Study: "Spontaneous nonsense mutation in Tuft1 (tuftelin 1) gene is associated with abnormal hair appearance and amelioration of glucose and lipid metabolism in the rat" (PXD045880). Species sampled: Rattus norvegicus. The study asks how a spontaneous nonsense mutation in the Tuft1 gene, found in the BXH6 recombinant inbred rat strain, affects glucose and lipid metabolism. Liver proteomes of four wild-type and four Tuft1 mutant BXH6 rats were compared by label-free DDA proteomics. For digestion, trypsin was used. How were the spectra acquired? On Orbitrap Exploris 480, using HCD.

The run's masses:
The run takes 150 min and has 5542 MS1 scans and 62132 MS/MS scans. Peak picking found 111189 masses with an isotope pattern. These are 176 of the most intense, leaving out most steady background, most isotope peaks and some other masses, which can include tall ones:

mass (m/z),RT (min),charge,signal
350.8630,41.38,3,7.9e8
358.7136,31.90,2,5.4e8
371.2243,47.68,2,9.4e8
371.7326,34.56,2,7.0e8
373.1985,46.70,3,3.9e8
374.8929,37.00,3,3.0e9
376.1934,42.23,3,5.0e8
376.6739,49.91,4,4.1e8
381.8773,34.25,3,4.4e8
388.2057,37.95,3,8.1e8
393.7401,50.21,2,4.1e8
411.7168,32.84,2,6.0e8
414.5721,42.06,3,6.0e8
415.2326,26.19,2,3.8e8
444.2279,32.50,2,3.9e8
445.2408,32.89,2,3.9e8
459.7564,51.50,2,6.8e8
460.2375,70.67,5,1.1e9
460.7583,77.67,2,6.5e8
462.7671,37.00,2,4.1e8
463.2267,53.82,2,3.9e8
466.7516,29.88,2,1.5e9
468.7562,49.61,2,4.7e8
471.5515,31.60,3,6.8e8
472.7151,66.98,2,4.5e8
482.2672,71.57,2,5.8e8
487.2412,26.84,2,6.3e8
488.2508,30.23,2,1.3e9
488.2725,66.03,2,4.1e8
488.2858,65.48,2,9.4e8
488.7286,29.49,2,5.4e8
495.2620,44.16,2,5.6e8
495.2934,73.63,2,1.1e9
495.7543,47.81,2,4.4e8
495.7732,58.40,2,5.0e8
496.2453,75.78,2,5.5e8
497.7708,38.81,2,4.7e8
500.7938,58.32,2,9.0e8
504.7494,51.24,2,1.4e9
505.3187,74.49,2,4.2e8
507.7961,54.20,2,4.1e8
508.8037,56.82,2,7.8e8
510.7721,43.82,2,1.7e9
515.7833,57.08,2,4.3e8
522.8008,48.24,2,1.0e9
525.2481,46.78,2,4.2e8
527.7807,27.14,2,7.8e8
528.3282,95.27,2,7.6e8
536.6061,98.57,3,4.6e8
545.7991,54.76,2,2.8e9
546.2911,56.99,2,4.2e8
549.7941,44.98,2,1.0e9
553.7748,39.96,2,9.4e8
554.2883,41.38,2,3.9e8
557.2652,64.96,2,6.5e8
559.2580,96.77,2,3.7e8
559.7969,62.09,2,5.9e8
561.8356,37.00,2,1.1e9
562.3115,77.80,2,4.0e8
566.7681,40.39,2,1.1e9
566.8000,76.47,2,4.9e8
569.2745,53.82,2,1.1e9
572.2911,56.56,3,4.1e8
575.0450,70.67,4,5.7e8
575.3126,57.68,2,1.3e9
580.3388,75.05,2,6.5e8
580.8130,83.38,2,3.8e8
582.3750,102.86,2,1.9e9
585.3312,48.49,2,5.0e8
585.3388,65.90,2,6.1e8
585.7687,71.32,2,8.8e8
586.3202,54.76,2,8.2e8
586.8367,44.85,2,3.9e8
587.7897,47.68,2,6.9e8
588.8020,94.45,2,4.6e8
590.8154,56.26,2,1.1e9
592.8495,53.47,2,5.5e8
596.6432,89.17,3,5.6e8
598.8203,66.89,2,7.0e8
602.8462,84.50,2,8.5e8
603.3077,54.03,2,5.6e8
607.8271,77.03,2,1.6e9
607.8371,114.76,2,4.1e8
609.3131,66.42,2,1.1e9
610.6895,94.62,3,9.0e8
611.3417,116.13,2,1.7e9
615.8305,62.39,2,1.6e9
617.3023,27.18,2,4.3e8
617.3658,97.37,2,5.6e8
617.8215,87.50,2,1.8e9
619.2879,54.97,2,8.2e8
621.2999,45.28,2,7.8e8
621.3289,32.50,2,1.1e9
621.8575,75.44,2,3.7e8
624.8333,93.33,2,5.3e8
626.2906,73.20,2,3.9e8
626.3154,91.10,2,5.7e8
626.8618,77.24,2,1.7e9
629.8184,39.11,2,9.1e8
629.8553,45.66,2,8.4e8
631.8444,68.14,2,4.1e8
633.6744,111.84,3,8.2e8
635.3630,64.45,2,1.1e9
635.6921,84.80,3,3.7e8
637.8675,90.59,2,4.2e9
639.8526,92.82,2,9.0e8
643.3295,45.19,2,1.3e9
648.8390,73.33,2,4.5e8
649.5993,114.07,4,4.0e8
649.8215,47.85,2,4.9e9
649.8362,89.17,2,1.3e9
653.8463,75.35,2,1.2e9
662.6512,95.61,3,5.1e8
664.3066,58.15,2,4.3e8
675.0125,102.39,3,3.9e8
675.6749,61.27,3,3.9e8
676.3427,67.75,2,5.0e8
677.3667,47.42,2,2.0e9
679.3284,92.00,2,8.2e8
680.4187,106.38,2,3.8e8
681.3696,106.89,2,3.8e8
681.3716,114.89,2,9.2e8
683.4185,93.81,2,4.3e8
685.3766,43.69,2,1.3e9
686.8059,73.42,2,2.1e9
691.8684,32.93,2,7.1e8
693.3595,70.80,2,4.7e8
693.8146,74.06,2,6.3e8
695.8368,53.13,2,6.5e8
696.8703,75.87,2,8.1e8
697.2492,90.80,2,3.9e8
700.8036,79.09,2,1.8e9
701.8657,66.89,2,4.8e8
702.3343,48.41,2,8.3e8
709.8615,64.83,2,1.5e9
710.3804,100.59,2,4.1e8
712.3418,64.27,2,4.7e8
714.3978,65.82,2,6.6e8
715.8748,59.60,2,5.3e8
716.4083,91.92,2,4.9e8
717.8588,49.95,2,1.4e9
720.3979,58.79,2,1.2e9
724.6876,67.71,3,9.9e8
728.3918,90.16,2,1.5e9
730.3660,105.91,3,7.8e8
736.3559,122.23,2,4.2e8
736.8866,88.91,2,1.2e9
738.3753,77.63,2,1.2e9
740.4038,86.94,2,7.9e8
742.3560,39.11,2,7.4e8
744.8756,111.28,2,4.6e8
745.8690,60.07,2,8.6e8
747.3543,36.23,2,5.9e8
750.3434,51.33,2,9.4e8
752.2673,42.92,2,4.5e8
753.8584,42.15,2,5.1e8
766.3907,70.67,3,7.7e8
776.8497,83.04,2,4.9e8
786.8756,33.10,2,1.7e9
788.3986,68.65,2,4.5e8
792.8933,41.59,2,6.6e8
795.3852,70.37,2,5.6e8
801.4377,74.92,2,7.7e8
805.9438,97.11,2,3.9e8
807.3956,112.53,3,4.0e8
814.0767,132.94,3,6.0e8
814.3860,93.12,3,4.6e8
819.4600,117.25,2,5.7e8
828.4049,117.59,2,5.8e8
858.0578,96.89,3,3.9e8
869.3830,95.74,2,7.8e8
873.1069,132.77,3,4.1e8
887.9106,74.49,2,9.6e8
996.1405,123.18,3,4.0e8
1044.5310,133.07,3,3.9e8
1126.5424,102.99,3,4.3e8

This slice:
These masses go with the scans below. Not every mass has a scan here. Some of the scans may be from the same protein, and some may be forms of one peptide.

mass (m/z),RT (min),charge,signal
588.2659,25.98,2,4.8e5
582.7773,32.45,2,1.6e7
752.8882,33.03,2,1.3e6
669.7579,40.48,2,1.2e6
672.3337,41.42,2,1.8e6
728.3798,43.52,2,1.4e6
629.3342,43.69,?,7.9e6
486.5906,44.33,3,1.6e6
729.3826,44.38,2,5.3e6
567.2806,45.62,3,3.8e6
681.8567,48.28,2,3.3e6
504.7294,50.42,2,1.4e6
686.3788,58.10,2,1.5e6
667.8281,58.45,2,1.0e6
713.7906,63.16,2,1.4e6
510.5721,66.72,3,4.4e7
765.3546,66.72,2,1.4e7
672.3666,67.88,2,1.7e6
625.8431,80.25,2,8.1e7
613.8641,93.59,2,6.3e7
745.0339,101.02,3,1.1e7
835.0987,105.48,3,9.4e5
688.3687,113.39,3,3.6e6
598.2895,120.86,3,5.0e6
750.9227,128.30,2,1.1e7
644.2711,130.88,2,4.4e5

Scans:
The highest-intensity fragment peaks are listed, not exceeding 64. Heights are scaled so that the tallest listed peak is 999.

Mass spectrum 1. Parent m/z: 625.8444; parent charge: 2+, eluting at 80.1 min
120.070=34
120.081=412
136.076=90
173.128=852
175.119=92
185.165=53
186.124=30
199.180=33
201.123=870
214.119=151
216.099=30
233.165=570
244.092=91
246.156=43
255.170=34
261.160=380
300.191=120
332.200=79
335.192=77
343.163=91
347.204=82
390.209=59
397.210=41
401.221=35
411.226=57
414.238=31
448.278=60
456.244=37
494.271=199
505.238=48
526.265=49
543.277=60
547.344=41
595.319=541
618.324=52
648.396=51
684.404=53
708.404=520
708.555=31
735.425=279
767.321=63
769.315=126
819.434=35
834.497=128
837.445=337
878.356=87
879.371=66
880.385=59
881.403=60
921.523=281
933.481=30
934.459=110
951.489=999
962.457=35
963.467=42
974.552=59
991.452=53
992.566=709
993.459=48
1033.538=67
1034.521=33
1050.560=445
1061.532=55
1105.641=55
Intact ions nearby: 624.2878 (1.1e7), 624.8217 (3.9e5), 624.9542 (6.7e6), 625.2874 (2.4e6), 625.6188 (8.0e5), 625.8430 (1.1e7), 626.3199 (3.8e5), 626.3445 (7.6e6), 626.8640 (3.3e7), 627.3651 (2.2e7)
Assigned peaks:
175.119 → y1+ +R
246.156 → y2+ +A
347.204 → y3+ +T
494.271 → y4+ +F
595.319 → y5+ +T
708.404 → y6+ +L
837.445 → y7+ +E
951.489 → y8+ +N
1050.560 → y9+ +V
201.123 → b2+ +SL
300.191 → b3+ +V
414.238 → b4+ +N
543.277 → b5+ +E
819.434 → y7-H2O+
933.481 → y8-H2O+
934.459 → y8-NH3+
1033.538 → y9-NH3+
397.210 → b4-NH3+
173.128 → a2+
186.124 → int(VN-CO)
214.119 → int(VN)
216.099 → int(NE-CO)
244.092 → int(NE)
343.163 → int(VNE)
456.244 → int(LVNE)
120.081 → Imm-F
Ranked matches:
- SLVNELTFTAR - very strong, 99%
Likely interfering peptide: ADRDQYELLC(mmts)LDNTR/3 at m/z 624.29, with y3+ 390.209, y4+ 505.238, y5+ 618.324, y6+ 767.321, b8+ 991.452

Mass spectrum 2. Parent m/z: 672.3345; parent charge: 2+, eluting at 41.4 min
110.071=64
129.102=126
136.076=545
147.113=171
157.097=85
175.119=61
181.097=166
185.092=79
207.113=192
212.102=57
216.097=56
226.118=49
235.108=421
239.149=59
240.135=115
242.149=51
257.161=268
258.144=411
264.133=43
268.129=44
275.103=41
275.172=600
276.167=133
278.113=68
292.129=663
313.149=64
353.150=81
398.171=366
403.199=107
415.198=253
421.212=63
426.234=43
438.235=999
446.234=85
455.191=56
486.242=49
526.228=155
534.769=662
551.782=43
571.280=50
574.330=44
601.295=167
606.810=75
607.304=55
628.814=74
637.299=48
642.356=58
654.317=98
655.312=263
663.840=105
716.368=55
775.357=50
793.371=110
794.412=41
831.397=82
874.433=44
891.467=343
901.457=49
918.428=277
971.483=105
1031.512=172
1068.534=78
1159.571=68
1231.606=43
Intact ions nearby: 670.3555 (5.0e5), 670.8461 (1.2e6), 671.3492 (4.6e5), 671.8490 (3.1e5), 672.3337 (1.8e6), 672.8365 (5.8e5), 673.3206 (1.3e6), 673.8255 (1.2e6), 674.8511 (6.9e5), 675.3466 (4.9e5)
Assigned peaks:
175.119 → y1+ +R
716.368 → y6+
831.397 → y7+ +D
918.428 → y8+ +S
1031.512 → y9+ +L
1159.571 → y10+ +Q
628.814 → y11++ +P
185.092 → b2+ +SP
313.149 → b3+ +Q
426.234 → b4+ +L
571.280 → y10-H2O++
157.097 → a2+
Ranked matches:
- SPQLSDDANQLR - strong, 90%

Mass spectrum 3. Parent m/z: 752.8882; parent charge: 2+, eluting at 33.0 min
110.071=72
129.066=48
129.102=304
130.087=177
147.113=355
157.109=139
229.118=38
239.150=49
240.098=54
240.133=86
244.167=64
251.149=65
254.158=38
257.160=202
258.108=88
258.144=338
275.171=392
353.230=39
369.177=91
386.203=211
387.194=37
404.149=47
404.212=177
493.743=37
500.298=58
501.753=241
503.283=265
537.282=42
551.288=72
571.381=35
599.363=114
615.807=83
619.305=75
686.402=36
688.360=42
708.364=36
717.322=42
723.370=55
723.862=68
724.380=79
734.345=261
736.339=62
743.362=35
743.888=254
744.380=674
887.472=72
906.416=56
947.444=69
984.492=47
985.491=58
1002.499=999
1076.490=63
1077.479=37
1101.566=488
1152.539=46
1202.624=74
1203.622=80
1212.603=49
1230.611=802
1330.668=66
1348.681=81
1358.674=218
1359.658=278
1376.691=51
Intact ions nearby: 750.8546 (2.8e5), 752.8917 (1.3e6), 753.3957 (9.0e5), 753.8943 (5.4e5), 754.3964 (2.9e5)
Assigned peaks:
147.113 → y1+ +K
275.171 → y2+ +Q
404.212 → y3+ +E
503.283 → y4+ +V
906.416 → y8+
1348.681 → y12+
254.158 → b2+ +RP
353.230 → b3+ +V
500.298 → b4+ +F
599.363 → b5+ +V
686.402 → b6+ +S
887.472 → b8+ +SN
1002.499 → b9+ +D
501.753 → b9++
1101.566 → b10+ +V
551.288 → b10++
1230.611 → b11+ +E
615.807 → b11++
1358.674 → b12+ +Q
129.102 → y1-H2O+
130.087 → y1-NH3+
257.160 → y2-H2O+
258.144 → y2-NH3+
386.203 → y3-H2O+
1330.668 → y12-H2O+
984.492 → b9-H2O+
1212.603 → b11-H2O+
1202.624 → a11+
743.888 → precursor-H2O++
744.380 → precursor-NH3++
229.118 → int(VE)
240.098 → int(EQ-H2O)
258.108 → int(EQ)
985.491 → b9-H2O+ M+1
1203.622 → a11+ M+1
Ranked matches:
- RPVFVSSNDVEQK - strong, 90%

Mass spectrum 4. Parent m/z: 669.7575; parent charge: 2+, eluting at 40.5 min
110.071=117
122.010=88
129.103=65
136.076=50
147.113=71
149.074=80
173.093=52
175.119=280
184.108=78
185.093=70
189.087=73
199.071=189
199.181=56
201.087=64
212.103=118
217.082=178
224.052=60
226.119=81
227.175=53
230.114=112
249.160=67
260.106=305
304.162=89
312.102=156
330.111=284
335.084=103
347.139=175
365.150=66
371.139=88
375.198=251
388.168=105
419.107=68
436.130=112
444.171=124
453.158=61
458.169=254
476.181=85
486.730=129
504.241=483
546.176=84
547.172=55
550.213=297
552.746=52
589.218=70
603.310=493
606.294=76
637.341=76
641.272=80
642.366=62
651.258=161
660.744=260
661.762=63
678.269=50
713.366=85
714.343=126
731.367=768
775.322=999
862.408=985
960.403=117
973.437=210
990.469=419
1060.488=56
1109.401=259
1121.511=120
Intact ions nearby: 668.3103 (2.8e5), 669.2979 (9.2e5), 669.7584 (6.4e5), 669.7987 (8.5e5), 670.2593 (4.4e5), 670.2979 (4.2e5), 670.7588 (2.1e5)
Assigned peaks:
175.119 → y1+ +R
304.162 → y2+ +E
453.158 → y3+ +C(mmts)
550.213 → y4+ +P
678.269 → y5+ +Q
775.322 → y6+ +P
388.168 → y6++
960.403 → y8+ +GQ
1109.401 → y9+ +C(mmts)
230.114 → b2+ +QT
436.130 → b4+ +C(mmts)G
212.103 → b2-H2O+
419.107 → b4-NH3+
546.176 → b5-H2O+
660.744 → precursor-H2O++
335.084 → int(C(mmts)GQ)
Ranked matches:
- QTC(mmts)GQPQPC(mmts)ER - very strong, 99%
Likely interfering peptide: ESMQMQVEAER/2 at m/z 669.30, with b2+ 217.082, y3+ 375.198, b4+ 476.181, y4+ 504.241, y5+ 603.310, y6+ 731.367, y7+ 862.408, y8+ 990.469, y9+ 1121.511

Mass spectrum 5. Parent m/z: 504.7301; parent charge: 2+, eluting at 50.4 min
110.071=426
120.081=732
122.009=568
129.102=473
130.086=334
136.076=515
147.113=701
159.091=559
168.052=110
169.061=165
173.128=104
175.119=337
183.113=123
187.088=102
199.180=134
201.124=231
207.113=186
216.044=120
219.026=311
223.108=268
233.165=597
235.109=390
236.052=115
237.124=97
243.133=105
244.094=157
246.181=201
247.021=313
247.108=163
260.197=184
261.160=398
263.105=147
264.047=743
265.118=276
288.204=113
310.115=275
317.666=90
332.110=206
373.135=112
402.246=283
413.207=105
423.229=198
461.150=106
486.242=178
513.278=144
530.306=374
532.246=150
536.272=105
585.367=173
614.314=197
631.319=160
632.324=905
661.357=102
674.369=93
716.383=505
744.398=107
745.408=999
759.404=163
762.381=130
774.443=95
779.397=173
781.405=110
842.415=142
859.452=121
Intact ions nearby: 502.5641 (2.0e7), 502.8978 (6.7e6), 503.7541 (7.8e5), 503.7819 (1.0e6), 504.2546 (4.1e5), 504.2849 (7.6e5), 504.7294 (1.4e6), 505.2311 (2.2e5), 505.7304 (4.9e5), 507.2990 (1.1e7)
Assigned peaks:
147.113 → y1+ +K
260.197 → y2+ +I
632.324 → y5+ +EDQ
745.408 → y6+ +L
859.452 → y7+ +N
264.047 → b2+ +C(mmts)N
129.102 → y1-H2O+
130.086 → y1-NH3+
614.314 → y5-H2O+
247.021 → b2-NH3+
122.009 → a1+
236.052 → a2+
373.135 → int(EDQ)
Ranked matches:
- C(mmts)NLEDQIK - very strong, 99%

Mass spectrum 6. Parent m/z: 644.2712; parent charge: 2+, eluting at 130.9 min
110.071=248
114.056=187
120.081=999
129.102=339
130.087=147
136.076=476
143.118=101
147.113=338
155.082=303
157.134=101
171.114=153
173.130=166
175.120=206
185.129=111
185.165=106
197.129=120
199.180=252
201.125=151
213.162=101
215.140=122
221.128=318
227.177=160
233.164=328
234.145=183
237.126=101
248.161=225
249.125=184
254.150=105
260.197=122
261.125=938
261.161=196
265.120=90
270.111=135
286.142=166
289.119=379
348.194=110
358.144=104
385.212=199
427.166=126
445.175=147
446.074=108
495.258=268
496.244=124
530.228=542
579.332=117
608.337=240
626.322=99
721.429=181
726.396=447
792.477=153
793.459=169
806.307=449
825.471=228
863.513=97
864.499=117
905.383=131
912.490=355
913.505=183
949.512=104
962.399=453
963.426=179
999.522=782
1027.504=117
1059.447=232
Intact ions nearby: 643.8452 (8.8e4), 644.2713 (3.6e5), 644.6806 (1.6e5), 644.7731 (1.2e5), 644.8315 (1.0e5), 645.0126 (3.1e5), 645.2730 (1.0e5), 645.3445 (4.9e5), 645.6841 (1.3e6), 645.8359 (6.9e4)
Assigned peaks:
147.113 → y1+ +K
248.161 → y2+ +T
806.307 → y6+
905.383 → y7+ +V
962.399 → y8+ +G
1059.447 → y9+ +P
530.228 → y9++
114.056 → b1+ +(ac)-A
129.102 → y1-H2O+
130.087 → y1-NH3+
254.150 → int(PGV)
270.111 → int(DPG)
120.081 → Imm-F
Ranked matches:
- (ac)-ADPGVC(mmts)C(mmts)FITK - very strong, 99%

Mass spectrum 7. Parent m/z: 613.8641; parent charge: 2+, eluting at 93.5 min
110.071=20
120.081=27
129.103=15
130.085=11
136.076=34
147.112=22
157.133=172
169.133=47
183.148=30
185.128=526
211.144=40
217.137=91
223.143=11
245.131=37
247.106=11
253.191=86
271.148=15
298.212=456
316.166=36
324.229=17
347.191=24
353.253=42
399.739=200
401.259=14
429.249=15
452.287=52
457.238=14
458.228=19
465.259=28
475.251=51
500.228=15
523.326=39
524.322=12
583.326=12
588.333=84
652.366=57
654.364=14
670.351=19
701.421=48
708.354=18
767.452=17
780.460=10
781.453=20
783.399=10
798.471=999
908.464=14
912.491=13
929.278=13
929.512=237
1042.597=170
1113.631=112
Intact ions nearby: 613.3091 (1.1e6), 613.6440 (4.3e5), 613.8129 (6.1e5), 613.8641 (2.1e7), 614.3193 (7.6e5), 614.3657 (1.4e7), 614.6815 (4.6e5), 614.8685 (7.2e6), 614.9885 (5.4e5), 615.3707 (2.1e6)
Assigned peaks:
147.112 → y1+ +K
347.191 → y3+ +AE
475.251 → y4+ +Q
588.333 → y5+ +L
701.421 → y6+ +L
798.471 → y7+ +P
399.739 → y7++
929.512 → y8+ +M
465.259 → y8++
1042.597 → y9+ +L
1113.631 → y10+ +A
185.128 → b2+ +IA
298.212 → b3+ +L
429.249 → b4+ +M
129.103 → y1-H2O+
130.085 → y1-NH3+
457.238 → y4-H2O+
458.228 → y4-NH3+
780.460 → y7-H2O+
781.453 → y7-NH3+
912.491 → y8-NH3+
157.133 → a2+
401.259 → a4+
183.148 → int(PL-CO)
211.144 → int(PL)
217.137 → int(LM-CO)
245.131 → int(LM)
316.166 → int(ALM)
324.229 → int(PLL)
452.287 → int(PLLQ)
523.326 → int(PLLQA)
652.366 → int(PLLQAE)
Ranked matches:
- IALMPLLQAEK - very strong, 99%

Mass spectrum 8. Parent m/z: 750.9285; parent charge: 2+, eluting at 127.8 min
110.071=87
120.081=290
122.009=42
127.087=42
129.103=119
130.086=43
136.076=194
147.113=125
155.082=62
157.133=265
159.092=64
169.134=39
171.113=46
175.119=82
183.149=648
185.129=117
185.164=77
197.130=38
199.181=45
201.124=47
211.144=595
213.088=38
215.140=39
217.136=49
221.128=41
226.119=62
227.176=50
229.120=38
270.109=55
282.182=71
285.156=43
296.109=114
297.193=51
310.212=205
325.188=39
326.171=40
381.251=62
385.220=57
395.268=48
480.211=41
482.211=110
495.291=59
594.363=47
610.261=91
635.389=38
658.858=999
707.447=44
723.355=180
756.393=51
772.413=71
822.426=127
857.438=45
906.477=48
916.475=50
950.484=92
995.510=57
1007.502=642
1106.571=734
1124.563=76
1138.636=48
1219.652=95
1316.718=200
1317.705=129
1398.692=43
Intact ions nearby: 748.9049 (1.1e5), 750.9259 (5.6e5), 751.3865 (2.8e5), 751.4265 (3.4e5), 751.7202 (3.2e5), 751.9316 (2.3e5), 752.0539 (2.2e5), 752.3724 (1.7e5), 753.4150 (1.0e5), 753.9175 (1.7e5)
Assigned peaks:
147.113 → y1+ +K
296.109 → y2+ +C(mmts)
482.211 → y4+ +SV
723.355 → y6+ +LQ
822.426 → y7+ +V
950.484 → y8+ +Q
1007.502 → y9+ +G
1106.571 → y10+ +V
1219.652 → y11+ +I
1316.718 → y12+ +P
658.858 → y12++
185.129 → b2+ +AI
282.182 → b3+ +P
395.268 → b4+ +I
129.103 → y1-H2O+
130.086 → y1-NH3+
157.133 → a2+
183.149 → int(IP-CO)
211.144 → int(IP)
285.156 → int(VGQ)
310.212 → int(PIV)
495.291 → int(PIVGQ)
594.363 → int(PIVGQV)
Ranked matches:
- AIPIVGQVLQSVC(mmts)K - strong, 90%

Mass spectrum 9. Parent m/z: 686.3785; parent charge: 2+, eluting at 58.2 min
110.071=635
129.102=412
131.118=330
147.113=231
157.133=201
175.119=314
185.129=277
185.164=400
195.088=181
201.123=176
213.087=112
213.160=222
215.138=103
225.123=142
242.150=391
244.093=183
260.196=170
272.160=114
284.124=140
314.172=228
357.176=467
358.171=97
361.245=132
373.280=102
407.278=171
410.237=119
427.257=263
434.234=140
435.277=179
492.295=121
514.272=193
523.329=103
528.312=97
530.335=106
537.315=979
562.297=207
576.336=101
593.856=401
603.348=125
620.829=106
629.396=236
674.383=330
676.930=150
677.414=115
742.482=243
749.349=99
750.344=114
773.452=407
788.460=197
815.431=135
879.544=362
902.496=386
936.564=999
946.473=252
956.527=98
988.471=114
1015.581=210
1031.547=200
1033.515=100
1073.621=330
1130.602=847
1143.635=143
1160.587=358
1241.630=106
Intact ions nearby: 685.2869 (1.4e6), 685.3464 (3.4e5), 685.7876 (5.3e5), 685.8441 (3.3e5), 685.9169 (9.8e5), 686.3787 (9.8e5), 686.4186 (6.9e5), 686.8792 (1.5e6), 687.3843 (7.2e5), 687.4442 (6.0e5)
Assigned peaks:
147.113 → y1+ +K
260.196 → y2+ +L
361.245 → y3+ +T
603.348 → y5+ +NQ
674.383 → y6+ +A
773.452 → y7+ +V
902.496 → y8+ +E
1015.581 → y9+ +L
1130.602 → y10+ +D
242.150 → b2+ +LQ
357.176 → b3+ +D
129.102 → y1-H2O+
1241.630 → y11-NH3+
620.829 → y11-H2O++
225.123 → b2-NH3+
Ranked matches:
- LQDLEVANQTLK - very strong, 99%
Likely interfering peptide: ALLHGHIVELLR/2 at m/z 685.92, with y1+ 175.119, b2+ 185.129, b5+ 492.295, y5+ 629.396, y6+ 742.482, y7+ 879.544, y8+ 936.564, y9+ 1073.621

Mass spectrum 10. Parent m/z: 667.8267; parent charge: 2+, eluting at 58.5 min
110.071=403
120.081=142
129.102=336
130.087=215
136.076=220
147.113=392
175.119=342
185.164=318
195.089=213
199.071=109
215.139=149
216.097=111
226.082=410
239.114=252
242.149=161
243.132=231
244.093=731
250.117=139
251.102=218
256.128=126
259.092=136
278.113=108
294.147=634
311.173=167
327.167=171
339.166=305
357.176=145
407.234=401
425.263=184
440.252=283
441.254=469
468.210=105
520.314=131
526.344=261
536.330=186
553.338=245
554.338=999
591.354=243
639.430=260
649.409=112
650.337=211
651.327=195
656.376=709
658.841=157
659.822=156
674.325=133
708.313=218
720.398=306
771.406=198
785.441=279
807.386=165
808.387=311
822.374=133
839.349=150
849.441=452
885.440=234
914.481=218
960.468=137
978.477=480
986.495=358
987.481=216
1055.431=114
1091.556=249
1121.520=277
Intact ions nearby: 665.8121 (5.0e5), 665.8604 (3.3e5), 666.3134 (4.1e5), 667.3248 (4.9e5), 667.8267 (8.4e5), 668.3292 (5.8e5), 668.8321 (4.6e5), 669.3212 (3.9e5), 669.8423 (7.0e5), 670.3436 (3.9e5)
Assigned peaks:
147.113 → y1+ +K
294.147 → y2+ +M(ox)
407.234 → y3+ +I
520.314 → y4+ +I
591.354 → y5+ +A
720.398 → y6+ +E
849.441 → y7+ +E
978.477 → y8+ +E
1091.556 → y9+ +L
244.093 → b2+ +EN
357.176 → b3+ +L
129.102 → y1-H2O+
130.087 → y1-NH3+
785.441 → y7-CH4SO+
914.481 → y8-CH4SO+
960.468 → y8-H2O+
226.082 → b2-H2O+
339.166 → b3-H2O+
468.210 → b4-H2O+
216.097 → a2+
Ranked matches:
- ENLEEEAIIM(ox)K - very strong, 99%

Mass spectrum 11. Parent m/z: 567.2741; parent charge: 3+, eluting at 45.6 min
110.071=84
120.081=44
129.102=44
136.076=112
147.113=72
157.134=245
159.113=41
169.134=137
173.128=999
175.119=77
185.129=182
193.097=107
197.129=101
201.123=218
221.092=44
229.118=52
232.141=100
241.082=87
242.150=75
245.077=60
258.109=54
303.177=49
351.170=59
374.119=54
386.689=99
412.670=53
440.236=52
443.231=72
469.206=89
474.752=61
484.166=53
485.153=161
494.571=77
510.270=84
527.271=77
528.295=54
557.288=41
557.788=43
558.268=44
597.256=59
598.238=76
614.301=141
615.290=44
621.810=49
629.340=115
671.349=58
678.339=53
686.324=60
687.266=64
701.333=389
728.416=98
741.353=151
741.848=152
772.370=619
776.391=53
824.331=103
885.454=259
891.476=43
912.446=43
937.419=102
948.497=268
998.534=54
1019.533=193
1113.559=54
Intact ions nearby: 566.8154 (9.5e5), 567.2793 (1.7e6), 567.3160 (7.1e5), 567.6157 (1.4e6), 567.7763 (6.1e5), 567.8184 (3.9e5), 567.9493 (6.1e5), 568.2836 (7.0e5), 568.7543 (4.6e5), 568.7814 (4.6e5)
Assigned peaks:
175.119 → y1+ +R
303.177 → y2+ +Q
440.236 → y3+ +H
527.271 → y4+ +S
614.301 → y5+ +S
701.333 → y6+ +S
351.170 → y6++
772.370 → y7+ +A
386.689 → y7++
885.454 → y8+ +L
443.231 → y8++
998.534 → y9+ +L
1113.559 → y10+ +D
557.288 → y10++
621.810 → y11++ +E
686.324 → y12++ +E
201.123 → b2+ +SL
741.353 → y13-H2O++
741.848 → y13-NH3++
173.128 → a2+
157.134 → int(LA-CO)
185.129 → int(LA)
229.118 → int(DL)
242.150 → int(LQ)
245.077 → int(ED)
258.109 → int(QE)
374.119 → int(EED)
110.071 → Imm-H
557.788 → y10++ M+1
Ranked matches:
- SLQEEDLLASSSHQR - strong, 90%

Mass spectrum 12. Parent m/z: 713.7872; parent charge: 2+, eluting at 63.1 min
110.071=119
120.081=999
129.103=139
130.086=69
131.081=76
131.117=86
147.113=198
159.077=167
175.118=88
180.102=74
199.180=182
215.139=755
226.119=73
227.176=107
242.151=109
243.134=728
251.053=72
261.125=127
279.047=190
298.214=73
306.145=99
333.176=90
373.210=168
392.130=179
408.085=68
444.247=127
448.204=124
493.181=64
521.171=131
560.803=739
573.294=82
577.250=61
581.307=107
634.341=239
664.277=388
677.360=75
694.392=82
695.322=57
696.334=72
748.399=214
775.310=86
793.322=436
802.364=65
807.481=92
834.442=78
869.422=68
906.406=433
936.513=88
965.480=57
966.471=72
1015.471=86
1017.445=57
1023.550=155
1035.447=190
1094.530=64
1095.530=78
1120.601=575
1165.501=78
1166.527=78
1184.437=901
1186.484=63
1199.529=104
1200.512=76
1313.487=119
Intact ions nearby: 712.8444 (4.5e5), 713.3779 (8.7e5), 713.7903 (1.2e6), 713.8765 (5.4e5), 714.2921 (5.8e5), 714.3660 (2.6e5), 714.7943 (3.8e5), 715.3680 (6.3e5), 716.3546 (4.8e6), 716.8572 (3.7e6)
Assigned peaks:
147.113 → y1+ +K
333.176 → y3+ +AD
448.204 → y4+ +D
577.250 → y5+ +E
664.277 → y6+ +S
793.322 → y7+ +E
906.406 → y8+ +L
1035.447 → y9+ +E
1184.437 → y10+ +C(mmts)
1313.487 → y11+ +E
243.134 → b2+ +LE
392.130 → b3+ +C(mmts)
521.171 → b4+ +E
129.103 → y1-H2O+
130.086 → y1-NH3+
775.310 → y7-H2O+
1017.445 → y9-H2O+
215.139 → a2+
493.181 → a4+
251.053 → int(EC(mmts)-CO)
279.047 → int(EC(mmts))
Ranked matches:
- LEC(mmts)ELESEDADK - very strong, 99%

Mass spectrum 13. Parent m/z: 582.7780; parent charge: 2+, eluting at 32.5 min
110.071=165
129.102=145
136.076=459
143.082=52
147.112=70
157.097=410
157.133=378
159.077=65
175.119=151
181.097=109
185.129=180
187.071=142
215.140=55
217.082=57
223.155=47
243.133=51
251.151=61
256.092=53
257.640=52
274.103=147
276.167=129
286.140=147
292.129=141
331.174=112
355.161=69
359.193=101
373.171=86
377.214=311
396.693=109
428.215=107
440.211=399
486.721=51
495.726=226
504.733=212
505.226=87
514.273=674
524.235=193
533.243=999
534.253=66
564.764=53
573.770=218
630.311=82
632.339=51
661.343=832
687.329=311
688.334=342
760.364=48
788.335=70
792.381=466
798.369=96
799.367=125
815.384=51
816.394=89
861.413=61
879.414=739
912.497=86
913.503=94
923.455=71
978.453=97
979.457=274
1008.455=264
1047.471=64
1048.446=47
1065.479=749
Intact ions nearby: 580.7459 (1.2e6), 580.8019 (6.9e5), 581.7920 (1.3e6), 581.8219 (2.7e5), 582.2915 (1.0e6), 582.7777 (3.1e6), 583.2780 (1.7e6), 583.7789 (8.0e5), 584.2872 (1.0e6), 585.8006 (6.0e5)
Assigned peaks:
175.119 → y1+ +R
276.167 → y2+ +T
377.214 → y3+ +T
514.273 → y4+ +H
661.343 → y5+ +F
331.174 → y5++
792.381 → y6+ +M
396.693 → y6++
879.414 → y7+ +S
440.211 → y7++
1008.455 → y8+ +E
504.733 → y8++
1065.479 → y9+ +G
533.243 → y9++
157.097 → b2+ +VG
286.140 → b3+ +E
373.171 → b4+ +S
788.335 → b7+ +MFH
495.726 → b9++ +TT
1047.471 → y9-H2O+
1048.446 → y9-NH3+
524.235 → y9-H2O++
355.161 → b4-H2O+
486.721 → b9-H2O++
129.102 → a2+
573.770 → precursor-H2O++
159.077 → int(GE-CO)
187.071 → int(GE)
217.082 → int(ES)
256.092 → int(GES-H2O)
274.103 → int(GES)
110.071 → Imm-H
Ranked matches:
- VGESMFHTTR - very strong, 99%
Likely interfering peptide: AIYQGPSSPDK/2 at m/z 581.79, with y1+ 147.112, b2+ 185.129, y3+ 359.193, y6+ 630.311, y7+ 687.329, y8+ 815.384, y9+ 978.453

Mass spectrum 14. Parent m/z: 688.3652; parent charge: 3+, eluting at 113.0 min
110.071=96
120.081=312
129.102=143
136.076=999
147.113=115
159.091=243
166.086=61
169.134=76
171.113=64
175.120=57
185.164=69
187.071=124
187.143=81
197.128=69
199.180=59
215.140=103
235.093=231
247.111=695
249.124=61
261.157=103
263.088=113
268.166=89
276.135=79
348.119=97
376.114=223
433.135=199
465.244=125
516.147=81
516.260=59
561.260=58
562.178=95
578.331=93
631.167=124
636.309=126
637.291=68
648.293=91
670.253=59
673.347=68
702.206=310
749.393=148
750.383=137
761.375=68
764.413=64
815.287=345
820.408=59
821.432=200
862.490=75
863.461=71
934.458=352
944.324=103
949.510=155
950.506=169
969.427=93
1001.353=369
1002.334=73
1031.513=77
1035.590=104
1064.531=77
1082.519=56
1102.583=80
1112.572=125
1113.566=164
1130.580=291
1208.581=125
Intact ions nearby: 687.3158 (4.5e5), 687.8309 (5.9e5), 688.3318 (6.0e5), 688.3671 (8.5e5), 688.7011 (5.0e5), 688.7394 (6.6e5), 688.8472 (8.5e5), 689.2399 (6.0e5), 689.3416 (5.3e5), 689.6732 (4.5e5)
Assigned peaks:
147.113 → y1+ +K
261.157 → y2+ +N
465.244 → y4+ +GF
578.331 → y5+ +L
764.413 → y6+ +W
821.432 → y7+ +G
1064.531 → y9+ +GW
1208.581 → y11+ +GS
215.140 → b2+ +LT
129.102 → y1-H2O+
197.128 → b2-H2O+
268.166 → b3-H2O+
187.143 → a2+
120.081 → Imm-F
159.091 → Imm-W
Ranked matches:
- LTAVSVGVQGSGWGWLGFNK - strong, 90%

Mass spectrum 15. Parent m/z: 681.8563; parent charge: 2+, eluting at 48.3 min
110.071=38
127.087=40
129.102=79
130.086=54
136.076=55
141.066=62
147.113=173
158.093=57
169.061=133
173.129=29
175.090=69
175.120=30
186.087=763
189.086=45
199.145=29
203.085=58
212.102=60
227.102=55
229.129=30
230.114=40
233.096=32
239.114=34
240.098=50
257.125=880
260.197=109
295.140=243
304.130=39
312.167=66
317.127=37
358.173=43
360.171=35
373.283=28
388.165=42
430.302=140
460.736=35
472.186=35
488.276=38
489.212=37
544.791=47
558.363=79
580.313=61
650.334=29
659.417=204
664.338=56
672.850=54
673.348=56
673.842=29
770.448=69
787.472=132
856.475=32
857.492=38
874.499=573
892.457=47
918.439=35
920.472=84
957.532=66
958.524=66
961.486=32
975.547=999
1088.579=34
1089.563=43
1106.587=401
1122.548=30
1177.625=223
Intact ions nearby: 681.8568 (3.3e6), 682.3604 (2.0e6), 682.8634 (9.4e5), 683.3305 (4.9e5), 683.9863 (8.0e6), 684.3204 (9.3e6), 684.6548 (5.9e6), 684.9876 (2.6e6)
Assigned peaks:
147.113 → y1+ +K
260.197 → y2+ +L
373.283 → y3+ +L
430.302 → y4+ +G
558.363 → y5+ +Q
787.472 → y7+ +QT
874.499 → y8+ +S
975.547 → y9+ +T
488.276 → y9++
1106.587 → y10+ +M
1177.625 → y11+ +A
186.087 → b2+ +AN
257.125 → b3+ +A
388.165 → b4+ +M
489.212 → b5+ +T
129.102 → y1-H2O+
130.086 → y1-NH3+
770.448 → y7-NH3+
957.532 → y9-H2O+
958.524 → y9-NH3+
1088.579 → y10-H2O+
1089.563 → y10-NH3+
544.791 → y10-H2O++
580.313 → y11-H2O++
169.061 → b2-NH3+
239.114 → b3-H2O+
240.098 → b3-NH3+
472.186 → b5-NH3+
158.093 → a2+
229.129 → a3+
360.171 → a4+
672.850 → precursor-H2O++
673.348 → precursor-NH3++
175.090 → int(AM-CO)
189.086 → int(TS)
203.085 → int(AM)
212.102 → int(QT-H2O)
230.114 → int(QT)
233.096 → int(MT)
317.127 → int(NAM)
358.173 → int(QTQ)
Ranked matches:
- ANAMTSQTQGLLK - very strong, 99%

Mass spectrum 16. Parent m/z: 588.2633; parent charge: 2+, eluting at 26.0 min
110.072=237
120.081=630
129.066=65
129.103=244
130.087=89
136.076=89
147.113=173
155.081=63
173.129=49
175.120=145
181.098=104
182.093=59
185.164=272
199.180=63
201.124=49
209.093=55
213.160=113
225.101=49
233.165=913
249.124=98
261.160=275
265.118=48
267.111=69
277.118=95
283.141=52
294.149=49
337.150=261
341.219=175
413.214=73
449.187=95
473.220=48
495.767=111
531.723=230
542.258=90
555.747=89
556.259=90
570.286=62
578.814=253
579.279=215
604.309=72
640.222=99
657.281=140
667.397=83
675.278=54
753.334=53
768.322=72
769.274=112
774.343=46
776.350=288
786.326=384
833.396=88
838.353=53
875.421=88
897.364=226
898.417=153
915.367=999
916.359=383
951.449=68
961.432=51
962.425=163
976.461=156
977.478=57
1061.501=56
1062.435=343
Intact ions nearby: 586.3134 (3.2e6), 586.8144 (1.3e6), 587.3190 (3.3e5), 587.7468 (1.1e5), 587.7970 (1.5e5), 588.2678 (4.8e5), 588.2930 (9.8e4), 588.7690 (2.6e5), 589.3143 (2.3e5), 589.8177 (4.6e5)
Assigned peaks:
147.113 → y1+ +K
413.214 → y3+ +HE
542.258 → y4+ +E
657.281 → y5+ +D
786.326 → y6+ +E
915.367 → y7+ +E
1062.435 → y8+ +F
531.723 → y8++
261.160 → b2+ +LF
129.103 → y1-H2O+
130.087 → y1-NH3+
768.322 → y6-H2O+
897.364 → y7-H2O+
449.187 → y7-H2O++
233.165 → a2+
249.124 → int(FE-CO)
267.111 → int(EH)
277.118 → int(FE)
110.072 → Imm-H
120.081 → Imm-F
Ranked matches:
- LFEEDEHEK - very strong, 99%

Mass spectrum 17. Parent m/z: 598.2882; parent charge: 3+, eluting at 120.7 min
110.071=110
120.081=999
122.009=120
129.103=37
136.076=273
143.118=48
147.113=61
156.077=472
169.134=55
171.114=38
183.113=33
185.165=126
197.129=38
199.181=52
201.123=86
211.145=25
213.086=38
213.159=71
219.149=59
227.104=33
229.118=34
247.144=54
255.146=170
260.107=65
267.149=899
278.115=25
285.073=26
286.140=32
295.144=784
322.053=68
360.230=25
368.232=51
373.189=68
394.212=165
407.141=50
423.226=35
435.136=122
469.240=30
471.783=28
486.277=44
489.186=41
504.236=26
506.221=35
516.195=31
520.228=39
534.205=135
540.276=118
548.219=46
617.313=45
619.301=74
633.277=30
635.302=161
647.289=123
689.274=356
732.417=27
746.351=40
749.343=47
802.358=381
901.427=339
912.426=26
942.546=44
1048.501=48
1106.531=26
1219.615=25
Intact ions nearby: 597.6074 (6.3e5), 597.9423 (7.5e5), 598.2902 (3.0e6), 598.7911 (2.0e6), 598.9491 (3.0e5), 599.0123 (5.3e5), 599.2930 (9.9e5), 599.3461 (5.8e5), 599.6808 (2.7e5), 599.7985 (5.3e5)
Assigned peaks:
147.113 → y1+ +K
1106.531 → y9+
1219.615 → y10+ +L
229.118 → b2+ +EV
802.358 → b7+
129.103 → y1-H2O+
201.123 → a2+
110.071 → Imm-H
120.081 → Imm-F
Ranked matches:
- EVC(mmts)PVLDQFLC(mmts)HVAK - weak, 40%

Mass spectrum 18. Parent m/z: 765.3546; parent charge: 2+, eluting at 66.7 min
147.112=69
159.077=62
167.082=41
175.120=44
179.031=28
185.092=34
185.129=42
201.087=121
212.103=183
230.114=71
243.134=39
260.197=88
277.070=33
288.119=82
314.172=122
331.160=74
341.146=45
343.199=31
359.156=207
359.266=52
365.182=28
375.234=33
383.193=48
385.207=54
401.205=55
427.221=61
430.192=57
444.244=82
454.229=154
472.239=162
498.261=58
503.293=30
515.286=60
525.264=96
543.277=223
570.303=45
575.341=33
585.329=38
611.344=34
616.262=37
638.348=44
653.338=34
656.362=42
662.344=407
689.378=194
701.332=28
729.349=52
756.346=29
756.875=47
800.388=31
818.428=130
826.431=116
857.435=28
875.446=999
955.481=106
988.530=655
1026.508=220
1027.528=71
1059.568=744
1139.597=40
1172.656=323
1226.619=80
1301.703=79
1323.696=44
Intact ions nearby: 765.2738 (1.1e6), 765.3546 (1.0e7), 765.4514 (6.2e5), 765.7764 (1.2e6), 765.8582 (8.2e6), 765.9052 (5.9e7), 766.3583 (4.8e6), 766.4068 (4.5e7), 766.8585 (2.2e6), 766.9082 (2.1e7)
Assigned peaks:
175.120 → y1+ +R
375.234 → y3+ +SI
503.293 → y4+ +Q
689.378 → y5+ +W
826.431 → y6+ +H
955.481 → y7+ +E
1026.508 → y8+ +A
1139.597 → y9+ +L
570.303 → y9++
1226.619 → y10+ +S
1323.696 → y11+ +P
662.344 → y11++
653.338 → y11-H2O++
179.031 → a2+
756.346 → precursor-H2O++
Ranked matches:
- GC(mmts)PSLAEHWQSIR - very strong, 99%
Likely interfering peptide: ASAELALGENSEVLK/2 at m/z 765.91, with y1+ 147.112, b2+ 159.077, b3+ 230.114, y2+ 260.197, b4+ 359.156, y3+ 359.266, b5+ 472.239, b6+ 543.277, y5+ 575.341, b7+ 656.362, y7+ 818.428, y8+ 875.446, y9+ 988.530, y10+ 1059.568, y11+ 1172.656, y12+ 1301.703

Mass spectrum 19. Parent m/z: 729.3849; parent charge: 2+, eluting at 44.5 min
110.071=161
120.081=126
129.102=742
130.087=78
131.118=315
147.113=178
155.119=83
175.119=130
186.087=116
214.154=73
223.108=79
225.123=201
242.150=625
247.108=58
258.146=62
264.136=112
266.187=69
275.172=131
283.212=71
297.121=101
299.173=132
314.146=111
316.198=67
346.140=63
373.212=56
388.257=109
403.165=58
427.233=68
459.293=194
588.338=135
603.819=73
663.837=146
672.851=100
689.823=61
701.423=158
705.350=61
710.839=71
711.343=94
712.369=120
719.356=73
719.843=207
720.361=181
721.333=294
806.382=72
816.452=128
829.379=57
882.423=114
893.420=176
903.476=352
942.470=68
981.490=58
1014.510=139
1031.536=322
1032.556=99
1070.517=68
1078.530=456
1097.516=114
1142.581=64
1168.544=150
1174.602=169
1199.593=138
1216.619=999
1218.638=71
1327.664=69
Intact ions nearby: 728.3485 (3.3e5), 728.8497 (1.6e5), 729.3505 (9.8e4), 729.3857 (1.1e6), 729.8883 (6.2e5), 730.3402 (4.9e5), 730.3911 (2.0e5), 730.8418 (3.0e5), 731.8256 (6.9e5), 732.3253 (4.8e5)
Assigned peaks:
147.113 → y1+ +K
275.172 → y2+ +Q
388.257 → y3+ +L
459.293 → y4+ +A
588.338 → y5+ +E
701.423 → y6+ +L
816.452 → y7+ +D
903.476 → y8+ +S
1031.536 → y9+ +Q
1216.619 → y11+ +GQ
672.851 → y12++ +Q
242.150 → b2+ +IQ
299.173 → b3+ +G
427.233 → b4+ +Q
1070.517 → b10+
129.102 → y1-H2O+
130.087 → y1-NH3+
258.146 → y2-NH3+
1014.510 → y9-NH3+
1142.581 → y10-NH3+
1199.593 → y11-NH3+
1327.664 → y12-NH3+
663.837 → y12-H2O++
225.123 → b2-NH3+
214.154 → a2+
186.087 → int(QG)
314.146 → int(QGQ)
Ranked matches:
- IQGQQSDLEALQK - very strong, 99%

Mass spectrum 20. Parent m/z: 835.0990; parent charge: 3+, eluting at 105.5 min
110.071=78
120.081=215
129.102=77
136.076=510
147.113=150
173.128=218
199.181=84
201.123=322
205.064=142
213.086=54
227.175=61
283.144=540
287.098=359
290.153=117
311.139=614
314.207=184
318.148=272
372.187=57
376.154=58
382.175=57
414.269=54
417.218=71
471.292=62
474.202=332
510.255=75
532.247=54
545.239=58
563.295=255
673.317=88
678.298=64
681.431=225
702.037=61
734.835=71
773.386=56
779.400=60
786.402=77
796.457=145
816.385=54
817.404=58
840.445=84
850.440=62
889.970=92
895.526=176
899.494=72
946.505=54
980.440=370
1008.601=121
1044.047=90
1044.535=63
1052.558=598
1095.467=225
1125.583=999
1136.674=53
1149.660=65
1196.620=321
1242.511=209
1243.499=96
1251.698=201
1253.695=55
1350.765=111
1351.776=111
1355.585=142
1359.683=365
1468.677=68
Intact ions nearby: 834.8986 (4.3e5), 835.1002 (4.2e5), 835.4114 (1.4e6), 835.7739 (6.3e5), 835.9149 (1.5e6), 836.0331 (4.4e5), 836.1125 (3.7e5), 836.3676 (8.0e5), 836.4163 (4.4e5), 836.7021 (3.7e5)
Assigned peaks:
840.445 → y15++
889.970 → y16++ +V
946.505 → y17++ +I
1052.558 → y19++ +PD
287.098 → b3+ +DGN
290.153 → y5-NH3++
1044.047 → y19-NH3++
382.175 → b4-H2O+
110.071 → Imm-H
120.081 → Imm-F
Ranked matches:
- DGNLPDIVNSGSLHEFLVNLHGR - weak, 60%

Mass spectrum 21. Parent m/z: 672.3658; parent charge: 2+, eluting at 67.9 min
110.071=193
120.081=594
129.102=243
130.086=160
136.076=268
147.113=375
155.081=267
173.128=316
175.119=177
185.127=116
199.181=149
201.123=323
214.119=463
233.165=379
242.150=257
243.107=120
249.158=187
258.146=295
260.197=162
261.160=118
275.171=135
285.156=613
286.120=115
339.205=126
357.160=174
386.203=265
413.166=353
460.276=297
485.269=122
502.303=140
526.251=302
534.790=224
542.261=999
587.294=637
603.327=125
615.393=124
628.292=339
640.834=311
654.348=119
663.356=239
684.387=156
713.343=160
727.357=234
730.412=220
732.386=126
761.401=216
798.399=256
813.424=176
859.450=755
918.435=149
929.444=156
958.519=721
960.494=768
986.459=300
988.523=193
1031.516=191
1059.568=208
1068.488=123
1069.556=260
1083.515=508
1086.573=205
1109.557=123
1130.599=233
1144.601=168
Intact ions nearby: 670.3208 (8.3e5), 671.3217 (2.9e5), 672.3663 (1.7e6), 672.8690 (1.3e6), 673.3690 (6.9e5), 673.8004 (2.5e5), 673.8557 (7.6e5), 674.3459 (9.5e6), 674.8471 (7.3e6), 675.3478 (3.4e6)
Assigned peaks:
147.113 → y1+ +K
260.197 → y2+ +L
502.303 → y4+ +NQ
615.393 → y5+ +L
730.412 → y6+ +D
859.450 → y7+ +E
958.519 → y8+ +V
1086.573 → y9+ +Q
258.146 → b3+ +SGL
386.203 → b4+ +Q
485.269 → b5+ +V
129.102 → y1-H2O+
130.086 → y1-NH3+
1069.556 → y9-NH3+
534.790 → y9-H2O++
663.356 → precursor-H2O++
Ranked matches:
- SGLQVEDLNQLK - very strong, 99%
Likely interfering peptide: FLPGMAVGYSSSK/2 at m/z 672.34, with b2+ 261.160, y6+ 628.292, y7+ 727.357, y8+ 798.399, y9+ 929.444, y10+ 986.459, y11+ 1083.515

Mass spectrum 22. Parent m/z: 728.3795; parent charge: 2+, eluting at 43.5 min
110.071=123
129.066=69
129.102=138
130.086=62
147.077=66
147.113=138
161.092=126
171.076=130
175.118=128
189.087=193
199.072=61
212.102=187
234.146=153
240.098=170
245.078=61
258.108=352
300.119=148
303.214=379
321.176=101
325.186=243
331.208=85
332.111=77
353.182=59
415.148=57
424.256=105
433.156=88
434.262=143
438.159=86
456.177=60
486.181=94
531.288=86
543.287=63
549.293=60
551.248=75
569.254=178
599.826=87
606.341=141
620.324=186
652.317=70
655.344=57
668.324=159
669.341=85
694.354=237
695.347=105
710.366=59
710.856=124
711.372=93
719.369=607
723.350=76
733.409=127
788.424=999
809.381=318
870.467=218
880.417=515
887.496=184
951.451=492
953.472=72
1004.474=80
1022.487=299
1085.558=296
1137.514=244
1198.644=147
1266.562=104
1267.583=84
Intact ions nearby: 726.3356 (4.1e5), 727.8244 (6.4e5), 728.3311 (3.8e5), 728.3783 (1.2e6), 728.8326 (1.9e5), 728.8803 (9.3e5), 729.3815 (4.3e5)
Assigned peaks:
147.113 → y1+ +K
234.146 → y2+ +S
321.176 → y3+ +S
434.262 → y4+ +L
549.293 → y5+ +D
620.324 → y6+ +A
733.409 → y7+ +I
870.467 → y8+ +H
1085.558 → y10+ +SQ
543.287 → y10++
1198.644 → y11+ +I
599.826 → y11++
258.108 → b2+ +EQ
1022.487 → b9+
129.102 → y1-H2O+
130.086 → y1-NH3+
655.344 → y12-NH3++
240.098 → b2-H2O+
353.182 → b3-H2O+
569.254 → b5-NH3+
1004.474 → b9-H2O+
719.369 → precursor-H2O++
110.071 → Imm-H
Ranked matches:
- EQISQHIADLSSK - very strong, 99%
Likely interfering peptide: TSEDAAADYAEGVR/2 at m/z 727.83, with y1+ 175.118, b2+ 189.087, y3+ 331.208, b4+ 433.156, y5+ 531.288, y6+ 694.354, y7+ 809.381, y8+ 880.417, y9+ 951.451, y11+ 1137.514, y12+ 1266.562

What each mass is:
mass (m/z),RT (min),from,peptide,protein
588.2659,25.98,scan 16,LFEEDEHEK,Pakap
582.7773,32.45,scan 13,VGESMFHTTR,NADH dehydrogenase [ubiquinone] 1 alpha subcomplex subunit 13 (A6KAA4)
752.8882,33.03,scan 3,RPVFVSSNDVEQK,Zc3hav1
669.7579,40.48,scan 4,QTC(mmts)GQPQPC(mmts)ER,Zc3hav1
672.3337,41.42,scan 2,SPQLSDDANQLR,Pakap
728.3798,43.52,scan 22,EQISQHIADLSSK,Lig3
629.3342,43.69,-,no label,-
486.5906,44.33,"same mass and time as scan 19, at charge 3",IQGQQSDLEALQK,Clec4f
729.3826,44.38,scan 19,IQGQQSDLEALQK,Clec4f
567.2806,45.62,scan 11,SLQEEDLLASSSHQR,Mia3
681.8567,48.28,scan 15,ANAMTSQTQGLLK,Clec4f
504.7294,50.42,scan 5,C(mmts)NLEDQIK,Mia3
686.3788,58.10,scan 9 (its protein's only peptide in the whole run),LQDLEVANQTLK,Atg16l1 (rests on one peptide)
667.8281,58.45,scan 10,ENLEEEAIIM(ox)K,NADH dehydrogenase [ubiquinone] 1 alpha subcomplex subunit 13 (A6KAA4)
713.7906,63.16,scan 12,LEC(mmts)ELESEDADK,Mia3
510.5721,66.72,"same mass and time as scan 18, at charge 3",GC(mmts)PSLAEHWQSIR,Mttp
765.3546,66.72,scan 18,GC(mmts)PSLAEHWQSIR,Mttp
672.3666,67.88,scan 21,SGLQVEDLNQLK,Fpgs
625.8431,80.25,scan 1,SLVNELTFTAR,Ech1
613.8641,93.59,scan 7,IALMPLLQAEK,NADH dehydrogenase [ubiquinone] 1 alpha subcomplex subunit 13 (A6KAA4)
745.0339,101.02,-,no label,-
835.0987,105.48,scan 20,DGNLPDIVNSGSLHEFLVNLHGR (uncertain),"Cyp20a1, if the peptide is right"
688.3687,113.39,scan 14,LTAVSVGVQGSGWGWLGFNK,Sod2
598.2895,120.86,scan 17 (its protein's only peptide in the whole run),EVC(mmts)PVLDQFLC(mmts)HVAK (only a guess),"Ppp4r2, if the peptide is right (rests on one peptide)"
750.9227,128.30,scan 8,AIPIVGQVLQSVC(mmts)K,Mttp
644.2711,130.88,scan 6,(ac)-ADPGVC(mmts)C(mmts)FITK,Zc3hav1

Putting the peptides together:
- Scans 2 and 16: 2 peptides of Paralemmin A kinase anchor protein (Pakap, A0A8I6A5A3). These scans cover residues 394-405 and 622-630 of its 1299 residues.
- Scans 3, 4 and 6: 3 peptides of Zinc finger CCCH-type antiviral protein 1 (Zc3hav1, Q8K3Y6). These scans cover residues 2-12, 160-170 and 759-771 of its 776 residues.
- Scans 5, 11 and 12: 3 peptides of MIA SH3 domain ER export factor 3 (Mia3, A0ABK0LMS4). These scans cover residues 402-416, 1481-1492 and 1552-1559 of its 1968 residues.
- Scans 7, 10 and 13: 3 peptides of NADH dehydrogenase [ubiquinone] 1 alpha subcomplex subunit 13 (rCG_38845, A6KAA4). These scans cover residues 35-45, 55-65 and 72-81 of its 110 residues.
- Scans 8 and 18: 2 peptides of Microsomal triglyceride transfer protein large subunit (Mttp, D4A1W8). These scans cover residues 286-312 of its 896 residues.
- Scans 15 and 19: 2 peptides of C-type lectin domain family 4 member F (Clec4f, P10716). These scans cover residues 192-204 and 381-393 of its 550 residues.